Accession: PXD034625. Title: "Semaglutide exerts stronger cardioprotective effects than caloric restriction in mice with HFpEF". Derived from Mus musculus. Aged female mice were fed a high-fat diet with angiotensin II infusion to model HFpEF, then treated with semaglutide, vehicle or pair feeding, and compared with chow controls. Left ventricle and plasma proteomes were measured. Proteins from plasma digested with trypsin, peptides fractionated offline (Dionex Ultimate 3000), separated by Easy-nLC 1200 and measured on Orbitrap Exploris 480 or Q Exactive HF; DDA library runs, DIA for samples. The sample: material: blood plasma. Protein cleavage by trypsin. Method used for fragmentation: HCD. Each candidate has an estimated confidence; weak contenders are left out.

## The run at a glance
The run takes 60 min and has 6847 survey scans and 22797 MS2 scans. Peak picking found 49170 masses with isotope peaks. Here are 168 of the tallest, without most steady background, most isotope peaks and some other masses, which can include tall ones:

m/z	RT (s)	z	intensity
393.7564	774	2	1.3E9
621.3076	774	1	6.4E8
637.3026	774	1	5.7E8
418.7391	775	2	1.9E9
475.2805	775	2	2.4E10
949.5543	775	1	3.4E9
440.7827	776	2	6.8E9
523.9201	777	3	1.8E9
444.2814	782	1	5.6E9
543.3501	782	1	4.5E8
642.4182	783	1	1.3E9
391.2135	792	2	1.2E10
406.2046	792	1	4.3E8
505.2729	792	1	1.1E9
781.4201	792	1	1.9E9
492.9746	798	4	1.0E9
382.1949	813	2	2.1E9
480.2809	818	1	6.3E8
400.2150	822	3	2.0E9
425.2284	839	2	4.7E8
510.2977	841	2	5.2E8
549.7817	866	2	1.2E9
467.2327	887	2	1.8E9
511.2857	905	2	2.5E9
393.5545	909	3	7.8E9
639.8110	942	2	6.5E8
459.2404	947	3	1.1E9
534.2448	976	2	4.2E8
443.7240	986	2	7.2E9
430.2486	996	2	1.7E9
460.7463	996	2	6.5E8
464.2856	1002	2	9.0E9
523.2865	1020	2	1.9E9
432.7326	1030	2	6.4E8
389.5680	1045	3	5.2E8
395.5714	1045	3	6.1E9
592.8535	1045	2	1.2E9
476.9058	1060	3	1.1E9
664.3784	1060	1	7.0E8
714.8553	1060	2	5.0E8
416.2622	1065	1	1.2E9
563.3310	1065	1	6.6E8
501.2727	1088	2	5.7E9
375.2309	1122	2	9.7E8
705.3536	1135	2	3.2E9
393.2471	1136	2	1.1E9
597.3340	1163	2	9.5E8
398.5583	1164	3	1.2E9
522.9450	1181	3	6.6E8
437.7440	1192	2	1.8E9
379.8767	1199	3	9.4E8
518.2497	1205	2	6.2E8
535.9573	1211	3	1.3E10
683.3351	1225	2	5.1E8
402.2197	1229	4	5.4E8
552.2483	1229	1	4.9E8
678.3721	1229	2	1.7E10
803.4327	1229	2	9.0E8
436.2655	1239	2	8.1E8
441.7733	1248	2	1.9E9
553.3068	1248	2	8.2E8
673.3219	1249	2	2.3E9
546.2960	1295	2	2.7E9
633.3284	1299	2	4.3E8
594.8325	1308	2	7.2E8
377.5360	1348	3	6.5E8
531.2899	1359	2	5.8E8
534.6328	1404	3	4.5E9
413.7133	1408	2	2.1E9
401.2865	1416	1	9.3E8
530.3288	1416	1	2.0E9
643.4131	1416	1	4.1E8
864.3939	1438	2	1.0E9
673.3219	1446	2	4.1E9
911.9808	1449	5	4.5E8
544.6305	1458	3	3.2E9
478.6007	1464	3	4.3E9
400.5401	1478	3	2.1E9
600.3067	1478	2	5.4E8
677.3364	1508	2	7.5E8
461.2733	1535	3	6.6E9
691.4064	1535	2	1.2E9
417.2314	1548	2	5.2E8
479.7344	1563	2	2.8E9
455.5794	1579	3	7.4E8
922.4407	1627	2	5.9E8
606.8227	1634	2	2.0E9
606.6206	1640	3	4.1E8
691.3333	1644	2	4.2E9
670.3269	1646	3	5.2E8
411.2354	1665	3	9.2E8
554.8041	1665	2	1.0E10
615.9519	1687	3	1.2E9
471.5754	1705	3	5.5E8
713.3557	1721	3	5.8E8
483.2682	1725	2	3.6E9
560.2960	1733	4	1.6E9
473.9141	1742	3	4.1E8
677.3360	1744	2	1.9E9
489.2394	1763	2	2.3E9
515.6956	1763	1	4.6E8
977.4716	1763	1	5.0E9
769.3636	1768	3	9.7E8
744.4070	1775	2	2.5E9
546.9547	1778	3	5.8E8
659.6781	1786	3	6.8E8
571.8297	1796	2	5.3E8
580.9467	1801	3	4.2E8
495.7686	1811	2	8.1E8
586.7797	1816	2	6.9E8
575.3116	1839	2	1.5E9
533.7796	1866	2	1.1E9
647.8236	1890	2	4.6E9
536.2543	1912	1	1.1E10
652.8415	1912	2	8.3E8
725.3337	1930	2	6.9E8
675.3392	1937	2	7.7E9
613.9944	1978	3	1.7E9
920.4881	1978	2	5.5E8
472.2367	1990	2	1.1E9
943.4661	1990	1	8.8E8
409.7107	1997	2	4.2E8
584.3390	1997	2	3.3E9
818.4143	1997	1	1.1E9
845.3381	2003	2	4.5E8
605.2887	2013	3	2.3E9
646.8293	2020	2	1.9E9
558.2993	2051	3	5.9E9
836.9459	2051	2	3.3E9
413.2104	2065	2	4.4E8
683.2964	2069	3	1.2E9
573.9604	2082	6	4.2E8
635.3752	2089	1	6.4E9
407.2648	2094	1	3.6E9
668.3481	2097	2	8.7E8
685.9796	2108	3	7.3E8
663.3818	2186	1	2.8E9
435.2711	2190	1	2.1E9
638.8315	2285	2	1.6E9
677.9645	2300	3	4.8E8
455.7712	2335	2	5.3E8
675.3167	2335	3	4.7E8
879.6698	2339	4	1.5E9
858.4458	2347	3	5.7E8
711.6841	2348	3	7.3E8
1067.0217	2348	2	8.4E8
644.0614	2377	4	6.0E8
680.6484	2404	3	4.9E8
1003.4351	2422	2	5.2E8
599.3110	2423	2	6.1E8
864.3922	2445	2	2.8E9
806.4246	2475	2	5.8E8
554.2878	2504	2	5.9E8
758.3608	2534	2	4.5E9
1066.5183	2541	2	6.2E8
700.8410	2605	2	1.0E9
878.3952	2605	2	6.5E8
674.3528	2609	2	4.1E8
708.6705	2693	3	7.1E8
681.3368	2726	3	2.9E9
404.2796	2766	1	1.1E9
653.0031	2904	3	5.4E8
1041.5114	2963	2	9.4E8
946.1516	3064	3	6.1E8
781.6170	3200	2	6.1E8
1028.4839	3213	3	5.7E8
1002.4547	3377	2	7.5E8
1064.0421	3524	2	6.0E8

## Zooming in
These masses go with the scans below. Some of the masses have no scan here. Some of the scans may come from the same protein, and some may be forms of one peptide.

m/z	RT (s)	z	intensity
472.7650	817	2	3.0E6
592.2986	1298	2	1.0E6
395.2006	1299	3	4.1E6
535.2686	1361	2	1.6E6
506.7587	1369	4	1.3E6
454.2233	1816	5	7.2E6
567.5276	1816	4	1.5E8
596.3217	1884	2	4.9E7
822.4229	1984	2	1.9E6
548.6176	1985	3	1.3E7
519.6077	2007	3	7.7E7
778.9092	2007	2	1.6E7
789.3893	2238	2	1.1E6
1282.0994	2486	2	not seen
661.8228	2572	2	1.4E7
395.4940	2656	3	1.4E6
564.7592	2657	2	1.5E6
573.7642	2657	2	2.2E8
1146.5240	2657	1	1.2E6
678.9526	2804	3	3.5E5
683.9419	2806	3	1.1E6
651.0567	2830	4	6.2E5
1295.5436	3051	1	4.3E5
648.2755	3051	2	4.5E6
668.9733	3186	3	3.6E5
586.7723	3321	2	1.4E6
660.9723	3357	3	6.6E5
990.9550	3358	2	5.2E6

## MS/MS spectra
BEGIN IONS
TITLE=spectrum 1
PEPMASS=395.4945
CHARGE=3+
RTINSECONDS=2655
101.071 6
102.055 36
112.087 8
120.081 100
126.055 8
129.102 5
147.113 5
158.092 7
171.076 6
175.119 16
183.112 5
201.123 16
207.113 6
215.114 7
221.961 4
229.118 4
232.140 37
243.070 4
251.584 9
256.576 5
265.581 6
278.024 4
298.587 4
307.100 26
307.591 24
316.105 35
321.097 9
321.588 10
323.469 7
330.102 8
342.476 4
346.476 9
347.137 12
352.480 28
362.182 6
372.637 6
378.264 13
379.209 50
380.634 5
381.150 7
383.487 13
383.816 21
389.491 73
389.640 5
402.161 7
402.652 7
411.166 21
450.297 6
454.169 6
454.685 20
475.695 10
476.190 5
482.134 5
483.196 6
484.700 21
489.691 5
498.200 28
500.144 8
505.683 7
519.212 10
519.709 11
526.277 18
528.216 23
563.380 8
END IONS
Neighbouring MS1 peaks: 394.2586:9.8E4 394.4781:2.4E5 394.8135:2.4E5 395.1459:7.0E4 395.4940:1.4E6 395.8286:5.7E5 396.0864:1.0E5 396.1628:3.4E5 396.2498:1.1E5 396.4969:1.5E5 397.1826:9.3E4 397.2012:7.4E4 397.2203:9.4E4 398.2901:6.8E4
Peak labels:
| m/z | ion |
|---|---|
| 175.119 | y1 |
| 232.140 | y2 |
| 379.209 | y3 |
| 526.277 | y4 |
| 347.137 | y5++ |
| 411.166 | y6++ |
| 484.700 | y7++ |
| 323.469 | y7+++ |
| 528.216 | y8++ |
| 352.480 | y8+++ |
| 158.092 | y1-NH3 |
| 215.114 | y2-NH3 |
| 362.182 | y3-NH3 |
| 402.161 | y6-H2O++ |
| 402.652 | y6-NH3++ |
| 475.695 | y7-H2O++ |
| 476.190 | y7-NH3++ |
| 519.212 | y8-H2O++ |
| 102.055 | a1 |
| 389.491 | precursor-H2O+++ |
| 101.071 | imm. Q |
| 112.087 | imm. R-NH3 |
| 120.081 | imm. F |
| 519.709 | y8-H2O++ 13C |
Best match: ESFQEFFGR with a calcium ion in place of two protons (+37.947 Da) (unlocalised) [good]
Protein: a variant or close relative of Serum amyloid A-1 protein (Saa1, P05366)

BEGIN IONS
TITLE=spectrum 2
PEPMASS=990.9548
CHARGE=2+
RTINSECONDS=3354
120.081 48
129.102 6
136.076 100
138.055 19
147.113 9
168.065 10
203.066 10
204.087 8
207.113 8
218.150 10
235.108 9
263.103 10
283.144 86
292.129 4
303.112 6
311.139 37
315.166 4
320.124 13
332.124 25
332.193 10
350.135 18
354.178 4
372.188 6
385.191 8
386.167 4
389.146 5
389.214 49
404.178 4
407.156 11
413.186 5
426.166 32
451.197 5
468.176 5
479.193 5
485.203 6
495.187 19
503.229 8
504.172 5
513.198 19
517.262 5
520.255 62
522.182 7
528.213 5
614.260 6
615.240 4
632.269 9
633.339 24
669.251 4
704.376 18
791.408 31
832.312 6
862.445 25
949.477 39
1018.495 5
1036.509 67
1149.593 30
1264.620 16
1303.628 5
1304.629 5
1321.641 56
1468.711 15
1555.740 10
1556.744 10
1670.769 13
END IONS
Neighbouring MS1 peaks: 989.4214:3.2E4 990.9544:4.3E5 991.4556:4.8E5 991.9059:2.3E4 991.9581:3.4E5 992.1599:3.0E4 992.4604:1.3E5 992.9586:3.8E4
Peak labels:
| m/z | ion |
|---|---|
| 147.113 | y1 |
| 218.150 | y2 |
| 332.193 | y3 |
| 389.214 | y4 |
| 520.255 | y5 |
| 633.339 | y6 |
| 704.376 | y7 |
| 791.408 | y8 |
| 862.445 | y9 |
| 949.477 | y10 |
| 1036.509 | y11 |
| 1149.593 | y12 |
| 1264.620 | y13 |
| 1321.641 | y14 |
| 1468.711 | y15 |
| 1555.740 | y16 |
| 1670.769 | y17 |
| 311.139 | b2 |
| 426.166 | b3 |
| 513.198 | b4 |
| 832.312 | b7 |
| 129.102 | y1-H2O |
| 315.166 | y3-NH3 |
| 372.188 | y4-NH3 |
| 503.229 | y5-NH3 |
| 1018.495 | y11-H2O |
| 1303.628 | y14-H2O |
| 495.187 | b4-H2O |
| 283.144 | a2 |
| 485.203 | a4 |
| 203.066 | internal-DS |
| 207.113 | internal-SF-CO |
| 235.108 | internal-SF |
| 263.103 | internal-FD |
| 292.129 | internal-SFG |
| 303.112 | internal-MGN |
| 320.124 | internal-FGD |
| 332.124 | internal-FDS-H2O |
| 350.135 | internal-FDS |
| 407.156 | internal-DSFG |
| 120.081 | imm. F |
| 136.076 | imm. Y |
| 1304.629 | y14-H2O 13C |
| 1556.744 | y16 13C |
Best match: YFDSFGDLSSASAIMGNAK [firm]
Protein: Hemoglobin subunit beta-1 (Hbb-b1, P02088) (or a close relative)

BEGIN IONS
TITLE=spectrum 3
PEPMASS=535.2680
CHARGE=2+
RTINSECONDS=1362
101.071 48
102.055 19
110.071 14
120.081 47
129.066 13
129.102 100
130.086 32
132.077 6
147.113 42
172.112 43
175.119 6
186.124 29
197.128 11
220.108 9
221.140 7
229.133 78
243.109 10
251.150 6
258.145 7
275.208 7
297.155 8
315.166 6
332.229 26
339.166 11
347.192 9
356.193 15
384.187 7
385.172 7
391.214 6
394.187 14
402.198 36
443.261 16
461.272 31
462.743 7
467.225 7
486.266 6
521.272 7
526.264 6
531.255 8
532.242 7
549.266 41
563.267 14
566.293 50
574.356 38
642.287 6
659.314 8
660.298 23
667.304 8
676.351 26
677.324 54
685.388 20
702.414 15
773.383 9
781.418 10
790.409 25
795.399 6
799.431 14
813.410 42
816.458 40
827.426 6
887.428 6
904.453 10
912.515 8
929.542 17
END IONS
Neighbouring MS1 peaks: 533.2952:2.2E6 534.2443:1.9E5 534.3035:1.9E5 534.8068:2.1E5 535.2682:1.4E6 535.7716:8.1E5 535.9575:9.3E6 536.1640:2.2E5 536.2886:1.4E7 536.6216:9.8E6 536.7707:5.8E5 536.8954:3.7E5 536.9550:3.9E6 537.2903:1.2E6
Peak labels:
| m/z | ion |
|---|---|
| 147.113 | y1 |
| 347.192 | y3 |
| 563.267 | y5 |
| 676.351 | y6 |
| 813.410 | y7 |
| 394.187 | b3 |
| 129.102 | y1-H2O |
| 130.086 | y1-NH3 |
| 258.145 | y2-H2O |
| 795.399 | y7-H2O |
| 526.264 | precursor-H2O++ |
| 467.225 | internal-HLTD |
| 102.055 | imm. E |
| 110.071 | imm. H |
Best match: (+26.02)-MVHLTDAEK [fair]
Protein: Hemoglobin subunit beta-1 (Hbb-b1, P02088) (or a close relative), if the peptide is right

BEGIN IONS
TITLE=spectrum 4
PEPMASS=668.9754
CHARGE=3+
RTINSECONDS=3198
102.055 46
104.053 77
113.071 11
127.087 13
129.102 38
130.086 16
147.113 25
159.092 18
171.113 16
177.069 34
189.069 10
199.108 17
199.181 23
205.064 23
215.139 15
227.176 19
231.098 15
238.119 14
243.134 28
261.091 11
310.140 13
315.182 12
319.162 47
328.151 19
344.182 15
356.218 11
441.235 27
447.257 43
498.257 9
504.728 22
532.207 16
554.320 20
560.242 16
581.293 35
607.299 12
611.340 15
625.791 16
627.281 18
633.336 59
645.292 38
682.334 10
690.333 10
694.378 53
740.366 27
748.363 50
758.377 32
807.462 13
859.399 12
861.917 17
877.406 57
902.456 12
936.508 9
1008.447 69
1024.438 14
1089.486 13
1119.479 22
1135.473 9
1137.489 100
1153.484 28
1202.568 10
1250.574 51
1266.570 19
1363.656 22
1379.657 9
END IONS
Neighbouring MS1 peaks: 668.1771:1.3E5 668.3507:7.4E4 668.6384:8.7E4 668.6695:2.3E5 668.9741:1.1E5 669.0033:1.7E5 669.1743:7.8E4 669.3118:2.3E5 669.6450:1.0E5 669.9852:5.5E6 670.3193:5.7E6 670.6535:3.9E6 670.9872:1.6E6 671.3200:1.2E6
Peak labels: -
Best match: no confident match

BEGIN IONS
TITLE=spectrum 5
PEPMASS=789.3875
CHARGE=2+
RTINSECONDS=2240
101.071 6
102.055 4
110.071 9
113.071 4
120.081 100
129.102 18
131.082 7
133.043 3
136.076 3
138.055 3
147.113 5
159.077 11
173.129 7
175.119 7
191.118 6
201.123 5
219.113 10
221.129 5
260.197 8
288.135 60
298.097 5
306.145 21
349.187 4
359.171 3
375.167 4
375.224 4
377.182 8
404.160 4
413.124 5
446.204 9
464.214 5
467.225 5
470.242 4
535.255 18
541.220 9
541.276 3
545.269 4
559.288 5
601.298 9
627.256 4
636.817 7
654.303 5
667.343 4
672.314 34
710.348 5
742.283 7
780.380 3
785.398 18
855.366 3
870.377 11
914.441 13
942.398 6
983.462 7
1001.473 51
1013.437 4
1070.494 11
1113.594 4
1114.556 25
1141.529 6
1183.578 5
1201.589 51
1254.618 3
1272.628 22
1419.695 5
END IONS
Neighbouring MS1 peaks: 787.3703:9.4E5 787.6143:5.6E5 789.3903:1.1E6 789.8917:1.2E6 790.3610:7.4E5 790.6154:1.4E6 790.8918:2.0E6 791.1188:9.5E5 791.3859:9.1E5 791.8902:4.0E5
Peak labels:
| m/z | ion |
|---|---|
| 260.197 | y2 |
| 375.224 | y3 |
| 535.255 | y4 |
| 672.314 | y5 |
| 785.398 | y6 |
| 914.441 | y7 |
| 1001.473 | y8 |
| 1114.556 | y9 |
| 1201.589 | y10 |
| 601.298 | y10++ |
| 1272.628 | y11 |
| 636.817 | y11++ |
| 1419.695 | y12 |
| 710.348 | y12++ |
| 159.077 | b2 |
| 306.145 | b3 |
| 377.182 | b4 |
| 464.214 | b5 |
| 654.303 | y5-H2O |
| 983.462 | y8-H2O |
| 1183.578 | y10-H2O |
| 1254.618 | y11-H2O |
| 288.135 | b3-H2O |
| 359.171 | b4-H2O |
| 446.204 | b5-H2O |
| 559.288 | b6-H2O |
| 131.082 | a2 |
| 349.187 | a4 |
| 780.380 | precursor-H2O++ |
| 173.129 | internal-SL-CO |
| 191.118 | internal-FA-CO |
| 201.123 | internal-SL |
| 219.113 | internal-FA |
| 298.097 | internal-HC(+57.02) |
| 404.160 | internal-C(+57.02)DK |
| 413.124 | internal-HC(+57.02)D |
| 467.225 | internal-SELH |
| 541.220 | internal-HC(+57.02)DK |
| 102.055 | imm. E |
| 110.071 | imm. H |
| 120.081 | imm. F |
| 133.043 | imm. C(cam) |
Best match: GTFASLSELHC(+57.02)DKL [firm]
Protein: Hemoglobin subunit beta-1 (Hbb-b1, P02088) (or a close relative)

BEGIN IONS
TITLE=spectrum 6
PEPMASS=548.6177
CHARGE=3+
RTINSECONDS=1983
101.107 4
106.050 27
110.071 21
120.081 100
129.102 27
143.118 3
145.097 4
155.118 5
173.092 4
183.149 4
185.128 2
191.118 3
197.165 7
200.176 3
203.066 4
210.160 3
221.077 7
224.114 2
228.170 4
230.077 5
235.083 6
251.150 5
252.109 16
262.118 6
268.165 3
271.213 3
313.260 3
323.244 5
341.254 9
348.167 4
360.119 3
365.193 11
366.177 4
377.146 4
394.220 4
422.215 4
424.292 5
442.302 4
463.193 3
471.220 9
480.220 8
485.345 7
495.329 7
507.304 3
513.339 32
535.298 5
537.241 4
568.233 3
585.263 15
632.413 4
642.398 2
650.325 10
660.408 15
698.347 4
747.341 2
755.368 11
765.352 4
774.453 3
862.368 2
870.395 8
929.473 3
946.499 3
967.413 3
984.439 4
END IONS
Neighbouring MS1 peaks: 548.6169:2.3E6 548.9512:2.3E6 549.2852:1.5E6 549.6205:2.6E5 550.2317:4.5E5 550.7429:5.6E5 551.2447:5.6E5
Peak labels:
| m/z | ion |
|---|---|
| 106.050 | y1 |
| 221.077 | y2 |
| 471.220 | y4 |
| 585.263 | y5 |
| 698.347 | y6 |
| 755.368 | y7 |
| 870.395 | y8 |
| 984.439 | y9 |
| 228.170 | b2 |
| 341.254 | b3 |
| 442.302 | b4 |
| 513.339 | b5 |
| 660.408 | b6 |
| 774.453 | b7 |
| 946.499 | b9 |
| 203.066 | y2-H2O |
| 568.233 | y5-NH3 |
| 967.413 | y9-NH3 |
| 210.160 | b2-H2O |
| 323.244 | b3-H2O |
| 424.292 | b4-H2O |
| 495.329 | b5-H2O |
| 642.398 | b6-H2O |
| 929.473 | b9-NH3 |
| 101.107 | a1 |
| 200.176 | a2 |
| 313.260 | a3 |
| 485.345 | a5 |
| 632.413 | a6 |
| 145.097 | internal-TA-CO |
| 173.092 | internal-TA |
| 224.114 | internal-NH-CO |
| 230.077 | internal-ND |
| 251.150 | internal-HL |
| 252.109 | internal-NH |
| 262.118 | internal-FN |
| 365.193 | internal-LNH |
| 366.177 | internal-HLD |
| 377.146 | internal-FND |
| 422.215 | internal-GLNH |
| 480.220 | internal-NHLD |
| 110.071 | imm. H |
| 120.081 | imm. F |
Best match: KVITAFNDGLNHLDS [firm]
Protein: Hemoglobin subunit beta-1 (Hbb-b1, P02088) (or a close relative)

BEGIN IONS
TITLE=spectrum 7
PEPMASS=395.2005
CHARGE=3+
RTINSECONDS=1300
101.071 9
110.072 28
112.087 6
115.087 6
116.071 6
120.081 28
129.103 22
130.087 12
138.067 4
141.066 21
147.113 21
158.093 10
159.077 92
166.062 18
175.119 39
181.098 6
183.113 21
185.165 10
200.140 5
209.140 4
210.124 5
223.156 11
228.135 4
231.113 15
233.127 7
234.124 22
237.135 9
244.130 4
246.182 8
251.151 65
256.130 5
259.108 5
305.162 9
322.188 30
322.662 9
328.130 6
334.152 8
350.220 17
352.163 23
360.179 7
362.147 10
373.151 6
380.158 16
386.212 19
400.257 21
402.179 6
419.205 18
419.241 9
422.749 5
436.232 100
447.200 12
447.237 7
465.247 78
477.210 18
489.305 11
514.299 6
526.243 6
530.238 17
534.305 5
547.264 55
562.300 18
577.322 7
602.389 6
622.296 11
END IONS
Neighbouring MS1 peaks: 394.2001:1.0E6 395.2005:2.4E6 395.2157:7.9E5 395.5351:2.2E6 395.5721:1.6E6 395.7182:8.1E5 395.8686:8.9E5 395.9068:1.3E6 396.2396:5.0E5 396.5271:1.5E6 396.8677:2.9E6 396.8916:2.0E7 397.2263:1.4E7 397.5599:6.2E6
Peak labels:
| m/z | ion |
|---|---|
| 175.119 | y1 |
| 322.188 | y2 |
| 436.232 | y3 |
| 622.296 | y4 |
| 360.179 | y5++ |
| 251.151 | b2 |
| 350.220 | b3 |
| 465.247 | b4 |
| 233.127 | b4++ |
| 562.300 | b5 |
| 158.093 | y1-NH3 |
| 305.162 | y2-NH3 |
| 419.205 | y3-NH3 |
| 447.237 | b4-H2O |
| 223.156 | a2 |
| 534.305 | a5 |
| 209.140 | internal-HV-CO |
| 237.135 | internal-HV |
| 352.163 | internal-HVD |
| 110.072 | imm. H |
| 112.087 | imm. R-NH3 |
| 120.081 | imm. F |
Best match: LHVDPE(+57.02)NFR [good]
Protein: Hemoglobin subunit beta-1 (Hbb-b1, P02088) (or a close relative)

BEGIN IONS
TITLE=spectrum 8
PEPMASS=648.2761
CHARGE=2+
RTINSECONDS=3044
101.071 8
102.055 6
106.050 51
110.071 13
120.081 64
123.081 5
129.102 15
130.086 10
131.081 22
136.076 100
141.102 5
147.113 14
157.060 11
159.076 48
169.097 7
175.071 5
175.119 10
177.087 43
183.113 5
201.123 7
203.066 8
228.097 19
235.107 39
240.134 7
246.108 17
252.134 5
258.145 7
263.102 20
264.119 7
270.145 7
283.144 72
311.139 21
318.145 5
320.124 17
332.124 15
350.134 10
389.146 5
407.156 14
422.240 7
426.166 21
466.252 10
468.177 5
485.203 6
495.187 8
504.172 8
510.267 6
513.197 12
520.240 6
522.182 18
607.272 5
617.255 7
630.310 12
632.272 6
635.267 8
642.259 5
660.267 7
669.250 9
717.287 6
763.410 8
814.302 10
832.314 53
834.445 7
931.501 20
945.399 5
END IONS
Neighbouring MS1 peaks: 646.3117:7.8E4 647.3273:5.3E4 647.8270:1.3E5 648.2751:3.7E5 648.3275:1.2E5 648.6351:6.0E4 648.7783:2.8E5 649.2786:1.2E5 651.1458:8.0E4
Compared with scan 2, this peptide measures about 685.36 Da lighter. Shared peaks include scan 2's b2, b3, b4 and b7. Shifted by that mass: that scan's y8 to 106.050 (y1 here), y9 to 177.087 (y2 here), y10 to 264.119 (y3 here).
Peak labels:
| m/z | ion |
|---|---|
| 106.050 | y1 |
| 177.087 | y2 |
| 264.119 | y3 |
| 311.139 | b2 |
| 426.166 | b3 |
| 513.197 | b4 |
| 660.267 | b5 |
| 717.287 | b6 |
| 832.314 | b7 |
| 945.399 | b8 |
| 159.076 | y2-H2O |
| 246.108 | y3-H2O |
| 495.187 | b4-H2O |
| 642.259 | b5-H2O |
| 814.302 | b7-H2O |
| 283.144 | a2 |
| 485.203 | a4 |
| 632.272 | a5 |
| 157.060 | internal-SS-H2O |
| 175.071 | internal-SS |
| 183.113 | internal-LS-H2O |
| 201.123 | internal-LS |
| 203.066 | internal-DS |
| 235.107 | internal-SF |
| 263.102 | internal-FD |
| 320.124 | internal-FGD |
| 332.124 | internal-FDS-H2O |
| 350.134 | internal-FDS |
| 407.156 | internal-DSFG |
| 120.081 | imm. F |
| 136.076 | imm. Y |
Best match: YFDSFGDLSSAS [firm]
Protein: Hemoglobin subunit beta-1 (Hbb-b1, P02088) (or a close relative)

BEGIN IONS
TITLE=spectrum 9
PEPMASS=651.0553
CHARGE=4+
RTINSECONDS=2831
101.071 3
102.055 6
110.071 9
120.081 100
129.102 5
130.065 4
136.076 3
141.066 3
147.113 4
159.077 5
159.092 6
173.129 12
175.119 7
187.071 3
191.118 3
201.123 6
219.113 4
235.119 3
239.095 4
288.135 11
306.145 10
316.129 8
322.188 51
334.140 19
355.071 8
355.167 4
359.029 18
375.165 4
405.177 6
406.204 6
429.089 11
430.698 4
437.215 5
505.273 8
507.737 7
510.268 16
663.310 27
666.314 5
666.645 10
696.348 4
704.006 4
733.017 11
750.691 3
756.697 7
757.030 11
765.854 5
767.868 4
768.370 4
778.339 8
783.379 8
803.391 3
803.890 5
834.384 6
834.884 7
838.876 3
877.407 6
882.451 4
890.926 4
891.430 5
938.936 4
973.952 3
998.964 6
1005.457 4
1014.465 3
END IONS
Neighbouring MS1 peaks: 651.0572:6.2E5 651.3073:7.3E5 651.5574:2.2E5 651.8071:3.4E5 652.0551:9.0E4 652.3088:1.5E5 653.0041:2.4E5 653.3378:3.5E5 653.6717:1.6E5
Peak labels:
| m/z | ion |
|---|---|
| 175.119 | y1 |
| 322.188 | y2 |
| 437.215 | y3 |
| 219.113 | y3++ |
| 663.310 | y5 |
| 778.339 | y6 |
| 877.407 | y7 |
| 1014.465 | y8 |
| 507.737 | y8++ |
| 159.077 | b2 |
| 306.145 | b3 |
| 430.698 | y7-NH3++ |
| 141.066 | b2-H2O |
| 288.135 | b3-H2O |
| 173.129 | internal-SL-CO |
| 201.123 | internal-SL |
| 102.055 | imm. E |
| 110.071 | imm. H |
| 120.081 | imm. F |
Best match: GTFASLSELHC(+57.02)DRLHVDPEN(+0.98)FR [good]
Protein: a variant or close relative of Hemoglobin subunit beta-1 (Hbb-b1, P02088)

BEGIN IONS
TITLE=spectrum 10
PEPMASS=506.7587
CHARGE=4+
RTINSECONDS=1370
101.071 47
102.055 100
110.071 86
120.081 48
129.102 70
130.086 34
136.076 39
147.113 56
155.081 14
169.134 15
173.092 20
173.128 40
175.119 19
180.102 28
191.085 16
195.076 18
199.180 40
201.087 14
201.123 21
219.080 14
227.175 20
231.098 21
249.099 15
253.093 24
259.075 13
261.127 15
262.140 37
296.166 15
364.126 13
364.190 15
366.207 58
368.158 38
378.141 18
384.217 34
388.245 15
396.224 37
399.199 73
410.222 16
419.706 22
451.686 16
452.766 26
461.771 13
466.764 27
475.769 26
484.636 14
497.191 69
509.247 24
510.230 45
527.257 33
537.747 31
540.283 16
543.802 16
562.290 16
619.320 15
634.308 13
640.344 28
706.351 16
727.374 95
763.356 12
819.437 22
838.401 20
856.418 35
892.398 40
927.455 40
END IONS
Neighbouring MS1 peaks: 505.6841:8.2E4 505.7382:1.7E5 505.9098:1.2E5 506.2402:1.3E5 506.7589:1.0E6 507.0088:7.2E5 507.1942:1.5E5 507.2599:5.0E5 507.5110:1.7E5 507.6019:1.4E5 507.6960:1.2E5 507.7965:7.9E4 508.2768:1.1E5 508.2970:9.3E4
Peak labels:
| m/z | ion |
|---|---|
| 147.113 | y1 |
| 262.140 | y2 |
| 399.199 | y3 |
| 527.257 | y4 |
| 640.344 | y5 |
| 727.374 | y6 |
| 364.190 | y6++ |
| 856.418 | y7 |
| 927.455 | y8 |
| 537.747 | y9++ |
| 475.769 | b8++ |
| 129.102 | y1-H2O |
| 130.086 | y1-NH3 |
| 509.247 | y4-H2O |
| 510.230 | y4-NH3 |
| 838.401 | y7-H2O |
| 419.706 | y7-H2O++ |
| 378.141 | b3-H2O |
| 619.320 | b5-H2O |
| 706.351 | b6-H2O |
| 819.437 | b7-H2O |
| 410.222 | b7-H2O++ |
| 466.764 | b8-H2O++ |
| 540.283 | b9-H2O++ |
| 102.055 | a1 |
| 231.098 | a2 |
| 368.158 | a3 |
| 173.092 | internal-AE-CO |
| 173.128 | internal-LS-CO |
| 191.085 | internal-M(+15.99)A-CO |
| 199.180 | internal-LL-CO |
| 201.087 | internal-AE |
| 201.123 | internal-LS |
| 219.080 | internal-M(+15.99)A |
| 227.175 | internal-LL |
| 253.093 | internal-HD |
| 261.127 | internal-LM(+15.99) |
| 101.071 | imm. Q |
| 110.071 | imm. H |
Best match: EEHKLSLLM(+15.99)AESLQHDK [firm]
Protein: Extracellular serine/threonine protein kinase FAM20C (Fam20c, Q5MJS3)

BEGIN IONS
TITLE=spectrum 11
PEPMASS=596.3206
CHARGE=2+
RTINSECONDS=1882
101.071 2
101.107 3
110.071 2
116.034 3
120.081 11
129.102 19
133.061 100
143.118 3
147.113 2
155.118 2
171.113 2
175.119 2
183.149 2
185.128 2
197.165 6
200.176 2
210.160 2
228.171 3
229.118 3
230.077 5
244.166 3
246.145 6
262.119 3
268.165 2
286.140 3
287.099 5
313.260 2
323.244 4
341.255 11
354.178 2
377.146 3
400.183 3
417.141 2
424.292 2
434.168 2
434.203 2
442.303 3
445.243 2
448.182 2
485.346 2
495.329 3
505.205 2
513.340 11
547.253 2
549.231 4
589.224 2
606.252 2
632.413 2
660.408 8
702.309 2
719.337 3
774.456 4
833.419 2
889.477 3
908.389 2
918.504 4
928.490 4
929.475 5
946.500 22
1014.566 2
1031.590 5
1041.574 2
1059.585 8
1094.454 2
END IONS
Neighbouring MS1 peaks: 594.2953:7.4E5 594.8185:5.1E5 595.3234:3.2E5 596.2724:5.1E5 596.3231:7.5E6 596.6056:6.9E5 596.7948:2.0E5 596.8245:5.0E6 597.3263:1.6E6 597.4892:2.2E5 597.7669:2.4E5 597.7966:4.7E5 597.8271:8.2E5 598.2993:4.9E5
Against scan 6, this peptide measures about 452.20 Da lighter. Recurring here: scan 6's b2, b3, b4, b5, b6, b7 and b9. Shifted by that mass: that scan's y5 to 133.061 (y1 here), y6 to 246.145 (y2 here).
Peak labels:
| m/z | ion |
|---|---|
| 133.061 | y1 |
| 246.145 | y2 |
| 228.171 | b2 |
| 341.255 | b3 |
| 442.303 | b4 |
| 513.340 | b5 |
| 660.408 | b6 |
| 774.456 | b7 |
| 889.477 | b8 |
| 445.243 | b8++ |
| 946.500 | b9 |
| 1059.585 | b10 |
| 116.034 | y1-NH3 |
| 229.118 | y2-NH3 |
| 286.140 | y3-NH3 |
| 400.183 | y4-H2O |
| 210.160 | b2-H2O |
| 323.244 | b3-H2O |
| 424.292 | b4-H2O |
| 495.329 | b5-H2O |
| 928.490 | b9-H2O |
| 929.475 | b9-NH3 |
| 1041.574 | b10-H2O |
| 101.107 | a1 |
| 200.176 | a2 |
| 313.260 | a3 |
| 485.346 | a5 |
| 632.413 | a6 |
| 918.504 | a9 |
| 1031.590 | a10 |
| 143.118 | internal-GL-CO |
| 171.113 | internal-GL |
| 230.077 | internal-ND |
| 262.119 | internal-FN |
| 287.099 | internal-NDG |
| 377.146 | internal-FND |
| 434.168 | internal-FNDG |
| 434.203 | internal-TAFN |
| 448.182 | internal-AFND |
| 120.081 | imm. F |
Best match: KVITAFNDGLN [firm]
Protein: Hemoglobin subunit beta-1 (Hbb-b1, P02088) (or a close relative)

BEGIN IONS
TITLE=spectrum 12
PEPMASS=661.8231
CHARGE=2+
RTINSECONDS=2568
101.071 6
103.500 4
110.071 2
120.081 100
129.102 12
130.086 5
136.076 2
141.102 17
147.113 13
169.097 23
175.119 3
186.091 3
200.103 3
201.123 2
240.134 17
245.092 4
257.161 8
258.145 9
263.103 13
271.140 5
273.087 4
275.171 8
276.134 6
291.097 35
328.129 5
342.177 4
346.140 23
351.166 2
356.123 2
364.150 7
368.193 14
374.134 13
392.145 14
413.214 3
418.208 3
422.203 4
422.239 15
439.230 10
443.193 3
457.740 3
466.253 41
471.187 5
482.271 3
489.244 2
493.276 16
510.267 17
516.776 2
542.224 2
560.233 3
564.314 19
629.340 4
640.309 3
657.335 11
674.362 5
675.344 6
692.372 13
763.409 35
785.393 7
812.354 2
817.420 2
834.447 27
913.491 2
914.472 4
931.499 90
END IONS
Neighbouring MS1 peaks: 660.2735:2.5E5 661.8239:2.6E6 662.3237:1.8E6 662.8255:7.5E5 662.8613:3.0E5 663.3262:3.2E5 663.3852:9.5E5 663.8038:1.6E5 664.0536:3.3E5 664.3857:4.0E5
Peak labels:
| m/z | ion |
|---|---|
| 147.113 | y1 |
| 275.171 | y2 |
| 422.239 | y3 |
| 493.276 | y4 |
| 564.314 | y5 |
| 692.372 | y6 |
| 763.409 | y7 |
| 834.447 | y8 |
| 931.499 | y9 |
| 466.253 | y9++ |
| 516.776 | y10++ |
| 291.097 | b2 |
| 392.145 | b3 |
| 560.233 | b5 |
| 129.102 | y1-H2O |
| 130.086 | y1-NH3 |
| 257.161 | y2-H2O |
| 258.145 | y2-NH3 |
| 675.344 | y6-NH3 |
| 817.420 | y8-NH3 |
| 914.472 | y9-NH3 |
| 457.740 | y9-NH3++ |
| 273.087 | b2-H2O |
| 374.134 | b3-H2O |
| 471.187 | b4-H2O |
| 542.224 | b5-H2O |
| 812.354 | b8-H2O |
| 263.103 | a2 |
| 364.150 | a3 |
| 141.102 | internal-PA-CO |
| 169.097 | internal-PA |
| 200.103 | internal-AQ |
| 240.134 | internal-PAA |
| 271.140 | internal-AAQ |
| 276.134 | internal-FQ |
| 342.177 | internal-AAQA |
| 368.193 | internal-PAAQ |
| 418.208 | internal-QAAF |
| 439.230 | internal-PAAQA |
| 510.267 | internal-PAAQAA |
| 101.071 | imm. Q |
| 120.081 | imm. F |
Best match: (+27.99)-DFTPAAQAAFQK [good]
Protein: Hemoglobin subunit beta-1 (Hbb-b1, P02088) (or a close relative)

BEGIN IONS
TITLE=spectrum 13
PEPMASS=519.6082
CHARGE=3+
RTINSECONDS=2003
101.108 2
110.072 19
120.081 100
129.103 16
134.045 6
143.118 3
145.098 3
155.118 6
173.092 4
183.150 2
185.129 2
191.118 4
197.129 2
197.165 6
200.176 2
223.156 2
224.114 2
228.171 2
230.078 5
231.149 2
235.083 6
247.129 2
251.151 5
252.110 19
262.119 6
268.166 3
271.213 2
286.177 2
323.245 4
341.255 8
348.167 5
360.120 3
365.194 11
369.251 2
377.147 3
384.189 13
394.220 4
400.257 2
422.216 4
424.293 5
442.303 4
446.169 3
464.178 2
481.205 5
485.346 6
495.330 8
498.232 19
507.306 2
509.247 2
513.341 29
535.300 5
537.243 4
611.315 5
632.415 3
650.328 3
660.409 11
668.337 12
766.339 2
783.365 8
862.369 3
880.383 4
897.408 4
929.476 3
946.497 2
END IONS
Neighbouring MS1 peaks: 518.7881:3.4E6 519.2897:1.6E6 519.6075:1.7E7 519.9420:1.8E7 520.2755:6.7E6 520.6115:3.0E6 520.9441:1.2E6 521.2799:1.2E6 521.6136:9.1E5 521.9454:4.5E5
Against scan 6, the neutral mass is about 87.03 Da lighter. Shared peaks include scan 6's b2, b3, b4, b5, b6 and b9. Moved by the same mass: that scan's y2 to 134.045 (y1 here), y4 to 384.189 (y3 here), y5 to 498.232 (y4 here), y6 to 611.315 (y5 here), y7 to 668.337 (y6 here).
Peak labels:
| m/z | ion |
|---|---|
| 134.045 | y1 |
| 247.129 | y2 |
| 384.189 | y3 |
| 498.232 | y4 |
| 611.315 | y5 |
| 668.337 | y6 |
| 783.365 | y7 |
| 897.408 | y8 |
| 228.171 | b2 |
| 341.255 | b3 |
| 442.303 | b4 |
| 513.341 | b5 |
| 660.409 | b6 |
| 946.497 | b9 |
| 481.205 | y4-NH3 |
| 650.328 | y6-H2O |
| 766.339 | y7-NH3 |
| 880.383 | y8-NH3 |
| 323.245 | b3-H2O |
| 424.293 | b4-H2O |
| 495.330 | b5-H2O |
| 929.476 | b9-NH3 |
| 101.108 | a1 |
| 200.176 | a2 |
| 485.346 | a5 |
| 632.415 | a6 |
| 145.098 | internal-TA-CO |
| 173.092 | internal-TA |
| 223.156 | internal-HL-CO |
| 224.114 | internal-NH-CO |
| 230.078 | internal-ND |
| 251.151 | internal-HL |
| 252.110 | internal-NH |
| 262.119 | internal-FN |
| 268.166 | internal-ITA-H2O |
| 286.177 | internal-ITA |
| 365.194 | internal-LNH |
| 377.147 | internal-FND |
| 422.216 | internal-GLNH |
| 110.072 | imm. H |
| 120.081 | imm. F |
Best match: KVITAFNDGLNHLD [firm]
Protein: Hemoglobin subunit beta-1 (Hbb-b1, P02088) (or a close relative)

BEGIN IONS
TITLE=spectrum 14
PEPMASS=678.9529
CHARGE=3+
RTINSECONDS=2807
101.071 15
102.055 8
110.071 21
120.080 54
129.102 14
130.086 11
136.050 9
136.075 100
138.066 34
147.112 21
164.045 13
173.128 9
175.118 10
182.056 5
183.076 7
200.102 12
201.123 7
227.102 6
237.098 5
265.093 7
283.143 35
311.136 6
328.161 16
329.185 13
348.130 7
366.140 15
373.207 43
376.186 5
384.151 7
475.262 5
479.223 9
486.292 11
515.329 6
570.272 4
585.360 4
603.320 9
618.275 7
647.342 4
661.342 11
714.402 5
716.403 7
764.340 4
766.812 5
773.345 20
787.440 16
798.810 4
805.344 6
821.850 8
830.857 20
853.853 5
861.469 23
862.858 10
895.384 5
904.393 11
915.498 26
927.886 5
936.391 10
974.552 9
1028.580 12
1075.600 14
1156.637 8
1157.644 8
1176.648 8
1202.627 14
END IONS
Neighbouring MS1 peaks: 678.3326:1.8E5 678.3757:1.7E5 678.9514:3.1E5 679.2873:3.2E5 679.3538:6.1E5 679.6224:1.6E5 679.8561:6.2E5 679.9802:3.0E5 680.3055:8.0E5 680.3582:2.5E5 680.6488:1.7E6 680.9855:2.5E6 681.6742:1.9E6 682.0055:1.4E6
Peak labels:
| m/z | ion |
|---|---|
| 147.112 | y1 |
| 805.344 | y16++ |
| 862.858 | y17++ |
| 936.391 | y18++ |
| 311.136 | b2 |
| 129.102 | y1-H2O |
| 130.086 | y1-NH3 |
| 201.123 | y2-NH3 |
| 773.345 | y16-CH4SO++ |
| 830.857 | y17-CH4SO++ |
| 853.853 | y17-H2O++ |
| 904.393 | y18-CH4SO++ |
| 927.886 | y18-NH3++ |
| 283.143 | a2 |
| 120.080 | imm. F |
| 136.075 | imm. Y |
Best match: YFDSFGDLSSASAIM(+15.99)GNAK with a calcium ion in place of two protons (+37.947 Da); the site is not settled [speculative]
Protein: Hemoglobin subunit beta-1 (Hbb-b1, P02088) (or a close relative), if the peptide is right

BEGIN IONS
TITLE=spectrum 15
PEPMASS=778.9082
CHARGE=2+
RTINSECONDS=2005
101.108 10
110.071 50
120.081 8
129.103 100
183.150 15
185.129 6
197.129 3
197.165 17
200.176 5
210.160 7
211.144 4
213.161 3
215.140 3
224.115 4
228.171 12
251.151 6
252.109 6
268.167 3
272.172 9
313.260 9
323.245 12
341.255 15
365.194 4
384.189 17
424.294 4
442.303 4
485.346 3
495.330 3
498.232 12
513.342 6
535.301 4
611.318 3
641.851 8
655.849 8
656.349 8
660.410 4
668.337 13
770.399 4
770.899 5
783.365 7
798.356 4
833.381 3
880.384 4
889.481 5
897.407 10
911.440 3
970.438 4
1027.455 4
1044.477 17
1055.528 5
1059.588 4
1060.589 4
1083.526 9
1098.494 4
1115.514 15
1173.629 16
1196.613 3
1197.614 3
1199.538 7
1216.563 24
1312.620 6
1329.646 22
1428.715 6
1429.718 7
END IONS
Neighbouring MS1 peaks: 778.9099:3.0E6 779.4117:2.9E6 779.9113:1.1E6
Same neutral mass as scan 13, in a different charge state and at about the same time. Recurring here: scan 13's b5, b6, y3, y4, y5, y6, y7 and y8.
Peak labels:
| m/z | ion |
|---|---|
| 384.189 | y3 |
| 498.232 | y4 |
| 611.318 | y5 |
| 668.337 | y6 |
| 783.365 | y7 |
| 897.407 | y8 |
| 1044.477 | y9 |
| 1115.514 | y10 |
| 1216.563 | y11 |
| 1329.646 | y12 |
| 1428.715 | y13 |
| 228.171 | b2 |
| 341.255 | b3 |
| 442.303 | b4 |
| 513.342 | b5 |
| 660.410 | b6 |
| 889.481 | b8 |
| 1059.588 | b10 |
| 1173.629 | b11 |
| 655.849 | b12++ |
| 880.384 | y8-NH3 |
| 1027.455 | y9-NH3 |
| 1098.494 | y10-NH3 |
| 1199.538 | y11-NH3 |
| 1312.620 | y12-NH3 |
| 210.160 | b2-H2O |
| 211.144 | b2-NH3 |
| 323.245 | b3-H2O |
| 424.294 | b4-H2O |
| 495.330 | b5-H2O |
| 101.108 | a1 |
| 200.176 | a2 |
| 313.260 | a3 |
| 485.346 | a5 |
| 770.399 | precursor-NH3++ |
| 197.129 | internal-IT-H2O |
| 213.161 | internal-VI |
| 215.140 | internal-IT |
| 224.115 | internal-NH-CO |
| 251.151 | internal-HL |
| 252.109 | internal-NH |
| 365.194 | internal-LNH |
| 110.071 | imm. H |
| 120.081 | imm. F |
| 656.349 | b12++ 13C |
| 770.899 | precursor-NH3++ 13C |
| 1060.589 | b10 13C |
| 1429.718 | y13 13C |
Best match: KVITAFNDGLNHLD [firm]
Protein: Hemoglobin subunit beta-1 (Hbb-b1, P02088) (or a close relative)

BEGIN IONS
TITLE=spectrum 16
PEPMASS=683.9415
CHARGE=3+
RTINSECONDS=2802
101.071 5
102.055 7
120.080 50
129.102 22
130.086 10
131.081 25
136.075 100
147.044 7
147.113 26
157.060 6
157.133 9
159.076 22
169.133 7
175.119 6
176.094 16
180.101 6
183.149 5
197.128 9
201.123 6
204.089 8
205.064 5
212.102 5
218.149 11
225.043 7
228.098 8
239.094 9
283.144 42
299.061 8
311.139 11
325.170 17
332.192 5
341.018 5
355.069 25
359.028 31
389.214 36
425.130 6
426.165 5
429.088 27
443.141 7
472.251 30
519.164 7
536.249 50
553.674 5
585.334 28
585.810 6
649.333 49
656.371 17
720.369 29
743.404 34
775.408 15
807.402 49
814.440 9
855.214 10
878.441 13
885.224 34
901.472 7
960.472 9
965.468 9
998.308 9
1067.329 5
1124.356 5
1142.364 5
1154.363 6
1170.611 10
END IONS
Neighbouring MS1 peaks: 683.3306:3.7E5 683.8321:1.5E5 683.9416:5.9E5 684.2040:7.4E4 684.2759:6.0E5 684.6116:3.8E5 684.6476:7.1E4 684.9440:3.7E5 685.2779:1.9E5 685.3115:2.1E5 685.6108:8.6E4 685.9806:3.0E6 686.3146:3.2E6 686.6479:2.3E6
Compared with scan 2, the neutral mass is about 68.91 Da heavier. The peaks in common include scan 2's b2, b3, y1, y2, y3 and y4.
Peak labels:
| m/z | ion |
|---|---|
| 147.113 | y1 |
| 218.149 | y2 |
| 332.192 | y3 |
| 389.214 | y4 |
| 536.249 | y5 |
| 649.333 | y6 |
| 325.170 | y6++ |
| 720.369 | y7 |
| 807.402 | y8 |
| 878.441 | y9 |
| 965.468 | y10 |
| 311.139 | b2 |
| 426.165 | b3 |
| 885.224 | b7 |
| 998.308 | b8 |
| 129.102 | y1-H2O |
| 130.086 | y1-NH3 |
| 201.123 | y2-NH3 |
| 472.251 | y5-CH4SO |
| 585.334 | y6-CH4SO |
| 656.371 | y7-CH4SO |
| 743.404 | y8-CH4SO |
| 814.440 | y9-CH4SO |
| 901.472 | y10-CH4SO |
| 1067.329 | b9-H2O |
| 1154.363 | b10-H2O |
| 283.144 | a2 |
| 131.081 | internal-SA-CO |
| 159.076 | internal-SA |
| 205.064 | internal-M(+15.99)G |
| 120.080 | imm. F |
| 136.075 | imm. Y |
Best match: YFDSFGDLSSASAIM(+15.99)GNAK with an iron(III) ion in place of three protons (+52.911 Da); the site is not settled [good]
Protein: Hemoglobin subunit beta-1 (Hbb-b1, P02088) (or a close relative)

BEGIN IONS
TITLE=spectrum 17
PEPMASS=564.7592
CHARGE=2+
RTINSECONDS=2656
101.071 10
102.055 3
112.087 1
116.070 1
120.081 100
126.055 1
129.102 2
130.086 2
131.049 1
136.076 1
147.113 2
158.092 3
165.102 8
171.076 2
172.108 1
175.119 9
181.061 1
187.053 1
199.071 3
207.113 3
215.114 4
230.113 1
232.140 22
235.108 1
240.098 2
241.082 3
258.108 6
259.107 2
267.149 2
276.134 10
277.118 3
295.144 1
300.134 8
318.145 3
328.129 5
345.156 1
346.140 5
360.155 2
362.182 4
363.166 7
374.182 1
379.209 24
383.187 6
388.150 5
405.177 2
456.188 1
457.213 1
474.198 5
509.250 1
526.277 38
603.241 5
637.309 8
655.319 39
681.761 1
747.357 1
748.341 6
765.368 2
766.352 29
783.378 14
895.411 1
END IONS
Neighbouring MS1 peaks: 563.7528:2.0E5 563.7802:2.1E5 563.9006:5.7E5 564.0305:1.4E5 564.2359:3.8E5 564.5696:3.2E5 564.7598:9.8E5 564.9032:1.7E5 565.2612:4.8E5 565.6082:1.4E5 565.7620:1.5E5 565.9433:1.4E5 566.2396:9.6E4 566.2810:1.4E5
Relative to scan 1, this peptide measures about 55.96 Da lighter. Recurring here: that scan's y1, y2, y3 and y4.
Peak labels:
| m/z | ion |
|---|---|
| 175.119 | y1 |
| 232.140 | y2 |
| 379.209 | y3 |
| 526.277 | y4 |
| 655.319 | y5 |
| 783.378 | y6 |
| 199.071 | b2 |
| 346.140 | b3 |
| 474.198 | b4 |
| 603.241 | b5 |
| 158.092 | y1-NH3 |
| 215.114 | y2-NH3 |
| 362.182 | y3-NH3 |
| 509.250 | y4-NH3 |
| 637.309 | y5-H2O |
| 765.368 | y6-H2O |
| 766.352 | y6-NH3 |
| 383.187 | y6-H2O++ |
| 457.213 | y7-NH3++ |
| 181.061 | b2-H2O |
| 328.129 | b3-H2O |
| 456.188 | b4-H2O |
| 102.055 | a1 |
| 171.076 | a2 |
| 318.145 | a3 |
| 230.113 | internal-QE-CO |
| 240.098 | internal-QE-H2O |
| 258.108 | internal-QE |
| 259.107 | internal-EF-H2O |
| 267.149 | internal-FF-CO |
| 276.134 | internal-FQ |
| 277.118 | internal-EF |
| 295.144 | internal-FF |
| 345.156 | internal-S(-18.01)FQ |
| 405.177 | internal-FQE |
| 101.071 | imm. Q |
| 112.087 | imm. R-NH3 |
| 120.081 | imm. F |
Best match: ES(-18.01)FQEFFGR [fair]; alternatively E(-18.01)SFQEFFGR [speculative]
Protein: a variant or close relative of Serum amyloid A-1 protein (Saa1, P05366)

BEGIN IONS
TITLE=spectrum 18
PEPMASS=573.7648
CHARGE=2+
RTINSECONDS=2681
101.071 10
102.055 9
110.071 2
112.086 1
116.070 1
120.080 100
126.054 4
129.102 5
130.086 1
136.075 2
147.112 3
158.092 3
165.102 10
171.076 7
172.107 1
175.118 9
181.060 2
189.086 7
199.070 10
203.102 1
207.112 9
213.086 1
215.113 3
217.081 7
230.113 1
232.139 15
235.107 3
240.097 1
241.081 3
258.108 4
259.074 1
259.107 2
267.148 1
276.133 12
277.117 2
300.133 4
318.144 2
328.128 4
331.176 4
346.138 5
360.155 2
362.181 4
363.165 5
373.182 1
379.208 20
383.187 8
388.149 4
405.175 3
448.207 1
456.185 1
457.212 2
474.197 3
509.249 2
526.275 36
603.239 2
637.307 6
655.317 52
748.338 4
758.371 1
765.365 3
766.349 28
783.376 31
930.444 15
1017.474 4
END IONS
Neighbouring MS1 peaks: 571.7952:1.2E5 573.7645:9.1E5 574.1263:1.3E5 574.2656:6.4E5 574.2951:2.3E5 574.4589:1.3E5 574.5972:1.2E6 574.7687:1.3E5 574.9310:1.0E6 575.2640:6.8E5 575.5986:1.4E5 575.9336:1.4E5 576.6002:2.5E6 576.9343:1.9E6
Against scan 1, this peptide measures about 37.95 Da lighter. Shared peaks include scan 1's y1, y2, y3 and y4.
Peak labels:
| m/z | ion |
|---|---|
| 175.118 | y1 |
| 232.139 | y2 |
| 379.208 | y3 |
| 526.275 | y4 |
| 655.317 | y5 |
| 783.376 | y6 |
| 930.444 | y7 |
| 1017.474 | y8 |
| 217.081 | b2 |
| 158.092 | y1-NH3 |
| 215.113 | y2-NH3 |
| 362.181 | y3-NH3 |
| 637.307 | y5-H2O |
| 765.365 | y6-H2O |
| 766.349 | y6-NH3 |
| 383.187 | y6-H2O++ |
| 457.212 | y7-NH3++ |
| 199.070 | b2-H2O |
| 346.138 | b3-H2O |
| 474.197 | b4-H2O |
| 603.239 | b5-H2O |
| 102.055 | a1 |
| 189.086 | a2 |
| 207.112 | internal-SF-CO |
| 230.113 | internal-QE-CO |
| 235.107 | internal-SF |
| 240.097 | internal-QE-H2O |
| 258.108 | internal-QE |
| 259.107 | internal-EF-H2O |
| 276.133 | internal-FQ |
| 277.117 | internal-EF |
| 363.165 | internal-SFQ |
| 405.175 | internal-FQE |
| 101.071 | imm. Q |
| 112.086 | imm. R-NH3 |
| 120.080 | imm. F |
Best match: ESFQEFFGR [firm]
Protein: a variant or close relative of Serum amyloid A-1 protein (Saa1, P05366)

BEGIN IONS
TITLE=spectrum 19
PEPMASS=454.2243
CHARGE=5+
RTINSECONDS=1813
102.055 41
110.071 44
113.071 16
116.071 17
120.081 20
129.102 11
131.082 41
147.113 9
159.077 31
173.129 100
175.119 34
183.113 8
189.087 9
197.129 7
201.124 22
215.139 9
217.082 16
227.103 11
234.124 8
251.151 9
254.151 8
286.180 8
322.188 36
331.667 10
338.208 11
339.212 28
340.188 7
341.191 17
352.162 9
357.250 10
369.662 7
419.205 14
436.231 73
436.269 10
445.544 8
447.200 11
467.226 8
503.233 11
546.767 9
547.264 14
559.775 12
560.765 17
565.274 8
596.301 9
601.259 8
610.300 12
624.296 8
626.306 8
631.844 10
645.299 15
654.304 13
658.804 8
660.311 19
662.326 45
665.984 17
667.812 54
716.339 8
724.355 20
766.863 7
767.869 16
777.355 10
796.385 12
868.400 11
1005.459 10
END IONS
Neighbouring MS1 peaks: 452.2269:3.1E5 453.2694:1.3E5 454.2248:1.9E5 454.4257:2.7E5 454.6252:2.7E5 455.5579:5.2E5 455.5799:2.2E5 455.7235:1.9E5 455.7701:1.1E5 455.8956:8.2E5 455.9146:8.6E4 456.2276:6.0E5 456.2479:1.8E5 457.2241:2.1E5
Compared with scan 7, the neutral mass is about 1083.51 Da heavier. Shared peaks include that scan's y1, y2 and y3.
Peak labels:
| m/z | ion |
|---|---|
| 175.119 | y1 |
| 322.188 | y2 |
| 436.231 | y3 |
| 565.274 | y4 |
| 662.326 | y5 |
| 331.667 | y5++ |
| 777.355 | y6 |
| 665.984 | y16+++ |
| 159.077 | b2 |
| 419.205 | y3-NH3 |
| 547.264 | y4-H2O |
| 645.299 | y5-NH3 |
| 254.151 | b3-H2O |
| 131.082 | a2 |
| 352.162 | internal-HVD |
| 467.226 | internal-SELH |
| 102.055 | imm. E |
| 110.071 | imm. H |
| 120.081 | imm. F |
Best match: ASLSELHC(+57.02)DKLHVDPENFR [good]
Protein: Hemoglobin subunit beta-1 (Hbb-b1, P02088) (or a close relative)

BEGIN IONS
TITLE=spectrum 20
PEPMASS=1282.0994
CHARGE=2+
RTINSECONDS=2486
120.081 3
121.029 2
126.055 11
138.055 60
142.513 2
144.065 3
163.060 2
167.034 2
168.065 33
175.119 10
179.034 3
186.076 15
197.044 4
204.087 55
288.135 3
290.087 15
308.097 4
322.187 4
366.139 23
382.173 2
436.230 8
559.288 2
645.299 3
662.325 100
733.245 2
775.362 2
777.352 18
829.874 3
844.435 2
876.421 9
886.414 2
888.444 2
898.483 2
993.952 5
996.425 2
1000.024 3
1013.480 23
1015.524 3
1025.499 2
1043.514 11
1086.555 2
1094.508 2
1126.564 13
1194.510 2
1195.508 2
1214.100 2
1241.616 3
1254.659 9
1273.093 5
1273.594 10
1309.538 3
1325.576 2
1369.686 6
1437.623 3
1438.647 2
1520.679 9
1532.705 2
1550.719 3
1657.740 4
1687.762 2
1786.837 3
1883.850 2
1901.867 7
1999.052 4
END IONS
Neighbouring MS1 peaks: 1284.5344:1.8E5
Relative to scan 19, the neutral mass is about 296.10 Da heavier. The peaks in common include scan 19's y1, y2, y3, y5 and y6.
Peak labels:
| m/z | ion |
|---|---|
| 175.119 | y1 |
| 322.187 | y2 |
| 436.230 | y3 |
| 662.325 | y5 |
| 777.352 | y6 |
| 876.421 | y7 |
| 1013.480 | y8 |
| 1126.564 | y9 |
| 1254.659 | y10 |
| 1369.686 | y11 |
| 1520.679 | y12 |
| 1657.740 | y13 |
| 993.952 | y16++ |
| 1043.514 | b10 |
| 1194.510 | b11 |
| 1309.538 | b12 |
| 1437.623 | b13 |
| 1550.719 | b14 |
| 1687.762 | b15 |
| 1786.837 | b16 |
| 1901.867 | b17 |
| 645.299 | y5-NH3 |
| 288.135 | b3-H2O |
| 559.288 | b6-H2O |
| 775.362 | b8-H2O |
| 888.444 | b9-H2O |
| 1025.499 | b10-H2O |
| 1532.705 | b14-H2O |
| 1883.850 | b17-H2O |
| 1015.524 | a10 |
| 1273.093 | precursor-H2O++ |
| 1273.594 | precursor-NH3++ |
| 120.081 | imm. F |
| 1195.508 | b11 13C |
Best match: GTFASLSELHC(+47.98)DKLHVDPENFR [good]
Protein: Hemoglobin subunit beta-1 (Hbb-b1, P02088) (or a close relative)

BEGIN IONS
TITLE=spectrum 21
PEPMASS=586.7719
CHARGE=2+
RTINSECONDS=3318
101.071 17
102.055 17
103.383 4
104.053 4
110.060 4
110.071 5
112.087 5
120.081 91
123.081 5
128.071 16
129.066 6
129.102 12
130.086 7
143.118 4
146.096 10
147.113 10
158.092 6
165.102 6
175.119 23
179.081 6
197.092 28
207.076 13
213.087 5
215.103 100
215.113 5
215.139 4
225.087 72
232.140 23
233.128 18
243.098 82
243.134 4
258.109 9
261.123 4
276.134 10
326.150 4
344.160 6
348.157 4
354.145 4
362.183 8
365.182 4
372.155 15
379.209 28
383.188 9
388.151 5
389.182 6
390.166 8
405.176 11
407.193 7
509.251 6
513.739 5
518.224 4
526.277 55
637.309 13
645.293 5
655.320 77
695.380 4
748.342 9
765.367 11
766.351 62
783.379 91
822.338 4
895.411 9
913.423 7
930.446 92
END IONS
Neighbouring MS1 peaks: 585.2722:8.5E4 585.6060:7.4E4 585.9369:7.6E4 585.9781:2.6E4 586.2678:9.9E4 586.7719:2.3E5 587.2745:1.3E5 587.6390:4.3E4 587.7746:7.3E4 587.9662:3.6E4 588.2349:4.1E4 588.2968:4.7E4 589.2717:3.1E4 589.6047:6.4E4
Against scan 18, this peptide measures about 26.01 Da heavier. Recurring here: scan 18's y1, y2, y3, y4, y5, y6 and y7. Shifted by that mass: scan 18's b2 to 243.098.
Peak labels:
| m/z | ion |
|---|---|
| 175.119 | y1 |
| 232.140 | y2 |
| 379.209 | y3 |
| 526.277 | y4 |
| 655.320 | y5 |
| 783.379 | y6 |
| 930.446 | y7 |
| 243.098 | b2 |
| 390.166 | b3 |
| 518.224 | b4 |
| 158.092 | y1-NH3 |
| 215.113 | y2-NH3 |
| 362.183 | y3-NH3 |
| 637.309 | y5-H2O |
| 765.367 | y6-H2O |
| 766.351 | y6-NH3 |
| 383.188 | y6-H2O++ |
| 913.423 | y7-NH3 |
| 225.087 | b2-H2O |
| 372.155 | b3-H2O |
| 128.071 | a1 |
| 215.103 | a2 |
| 258.109 | internal-QE |
| 276.134 | internal-FQ |
| 405.176 | internal-FQE |
| 101.071 | imm. Q |
| 102.055 | imm. E |
| 112.087 | imm. R-NH3 |
| 120.081 | imm. F |
Best match: (+26.02)-ESFQEFFGR [good]
Protein: a variant or close relative of Serum amyloid A-1 protein (Saa1, P05366)

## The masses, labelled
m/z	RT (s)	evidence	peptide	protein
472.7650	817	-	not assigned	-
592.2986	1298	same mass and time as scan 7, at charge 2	LHVDPE(+57.02)NFR	Hbb-b1 (or a close relative)
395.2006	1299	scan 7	LHVDPE(+57.02)NFR	Hbb-b1 (or a close relative)
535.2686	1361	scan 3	(+26.02)-MVHLTDAEK (uncertain)	Hbb-b1 (or a close relative), if the peptide is right
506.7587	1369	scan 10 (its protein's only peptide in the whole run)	EEHKLSLLM(+15.99)AESLQHDK	Fam20c (rests on one peptide)
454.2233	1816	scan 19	ASLSELHC(+57.02)DKLHVDPENFR	Hbb-b1 (or a close relative)
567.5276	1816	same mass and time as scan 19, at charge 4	ASLSELHC(+57.02)DKLHVDPENFR	Hbb-b1 (or a close relative)
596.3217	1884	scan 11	KVITAFNDGLN	Hbb-b1 (or a close relative)
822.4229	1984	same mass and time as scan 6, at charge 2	KVITAFNDGLNHLDS	Hbb-b1 (or a close relative)
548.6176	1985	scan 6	KVITAFNDGLNHLDS	Hbb-b1 (or a close relative)
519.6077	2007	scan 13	KVITAFNDGLNHLD	Hbb-b1 (or a close relative)
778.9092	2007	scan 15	KVITAFNDGLNHLD	Hbb-b1 (or a close relative)
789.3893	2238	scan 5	GTFASLSELHC(+57.02)DKL	Hbb-b1 (or a close relative)
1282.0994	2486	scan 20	GTFASLSELHC(+47.98)DKLHVDPENFR	Hbb-b1 (or a close relative)
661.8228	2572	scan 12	(+27.99)-DFTPAAQAAFQK	Hbb-b1 (or a close relative)
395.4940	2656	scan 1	ESFQEFFGR with a calcium ion in place of two protons (+37.947 Da) (unlocalised)	a variant or close relative of Saa1
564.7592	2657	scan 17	ES(-18.01)FQEFFGR (site uncertain)	a variant or close relative of Saa1
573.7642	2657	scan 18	ESFQEFFGR	a variant or close relative of Saa1
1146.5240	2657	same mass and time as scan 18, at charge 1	ESFQEFFGR	a variant or close relative of Saa1
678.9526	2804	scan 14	YFDSFGDLSSASAIM(+15.99)GNAK plus a calcium ion in place of two protons (+37.947 Da), site not determined (only a guess)	Hbb-b1 (or a close relative), if the peptide is right
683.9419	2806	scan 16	YFDSFGDLSSASAIM(+15.99)GNAK, carrying an iron(III) ion in place of three protons (+52.911 Da) at an undetermined site	Hbb-b1 (or a close relative)
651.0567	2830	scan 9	GTFASLSELHC(+57.02)DRLHVDPEN(+0.98)FR	a variant or close relative of Hbb-b1
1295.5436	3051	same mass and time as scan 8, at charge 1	YFDSFGDLSSAS	Hbb-b1 (or a close relative)
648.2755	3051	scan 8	YFDSFGDLSSAS	Hbb-b1 (or a close relative)
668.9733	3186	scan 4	not assigned	-
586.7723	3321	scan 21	(+26.02)-ESFQEFFGR	a variant or close relative of Saa1
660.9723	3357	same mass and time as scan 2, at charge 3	YFDSFGDLSSASAIMGNAK	Hbb-b1 (or a close relative)
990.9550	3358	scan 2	YFDSFGDLSSASAIMGNAK	Hbb-b1 (or a close relative)

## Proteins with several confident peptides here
- Scans 2, 5, 6, 7, 8, 9, 11, 12, 13, 15, 16, 19 and 20: 11 peptides of Hemoglobin subunit beta-1 (Hbb-b1, P02088) or of its close relatives. Scans 3 and 14 may belong here too.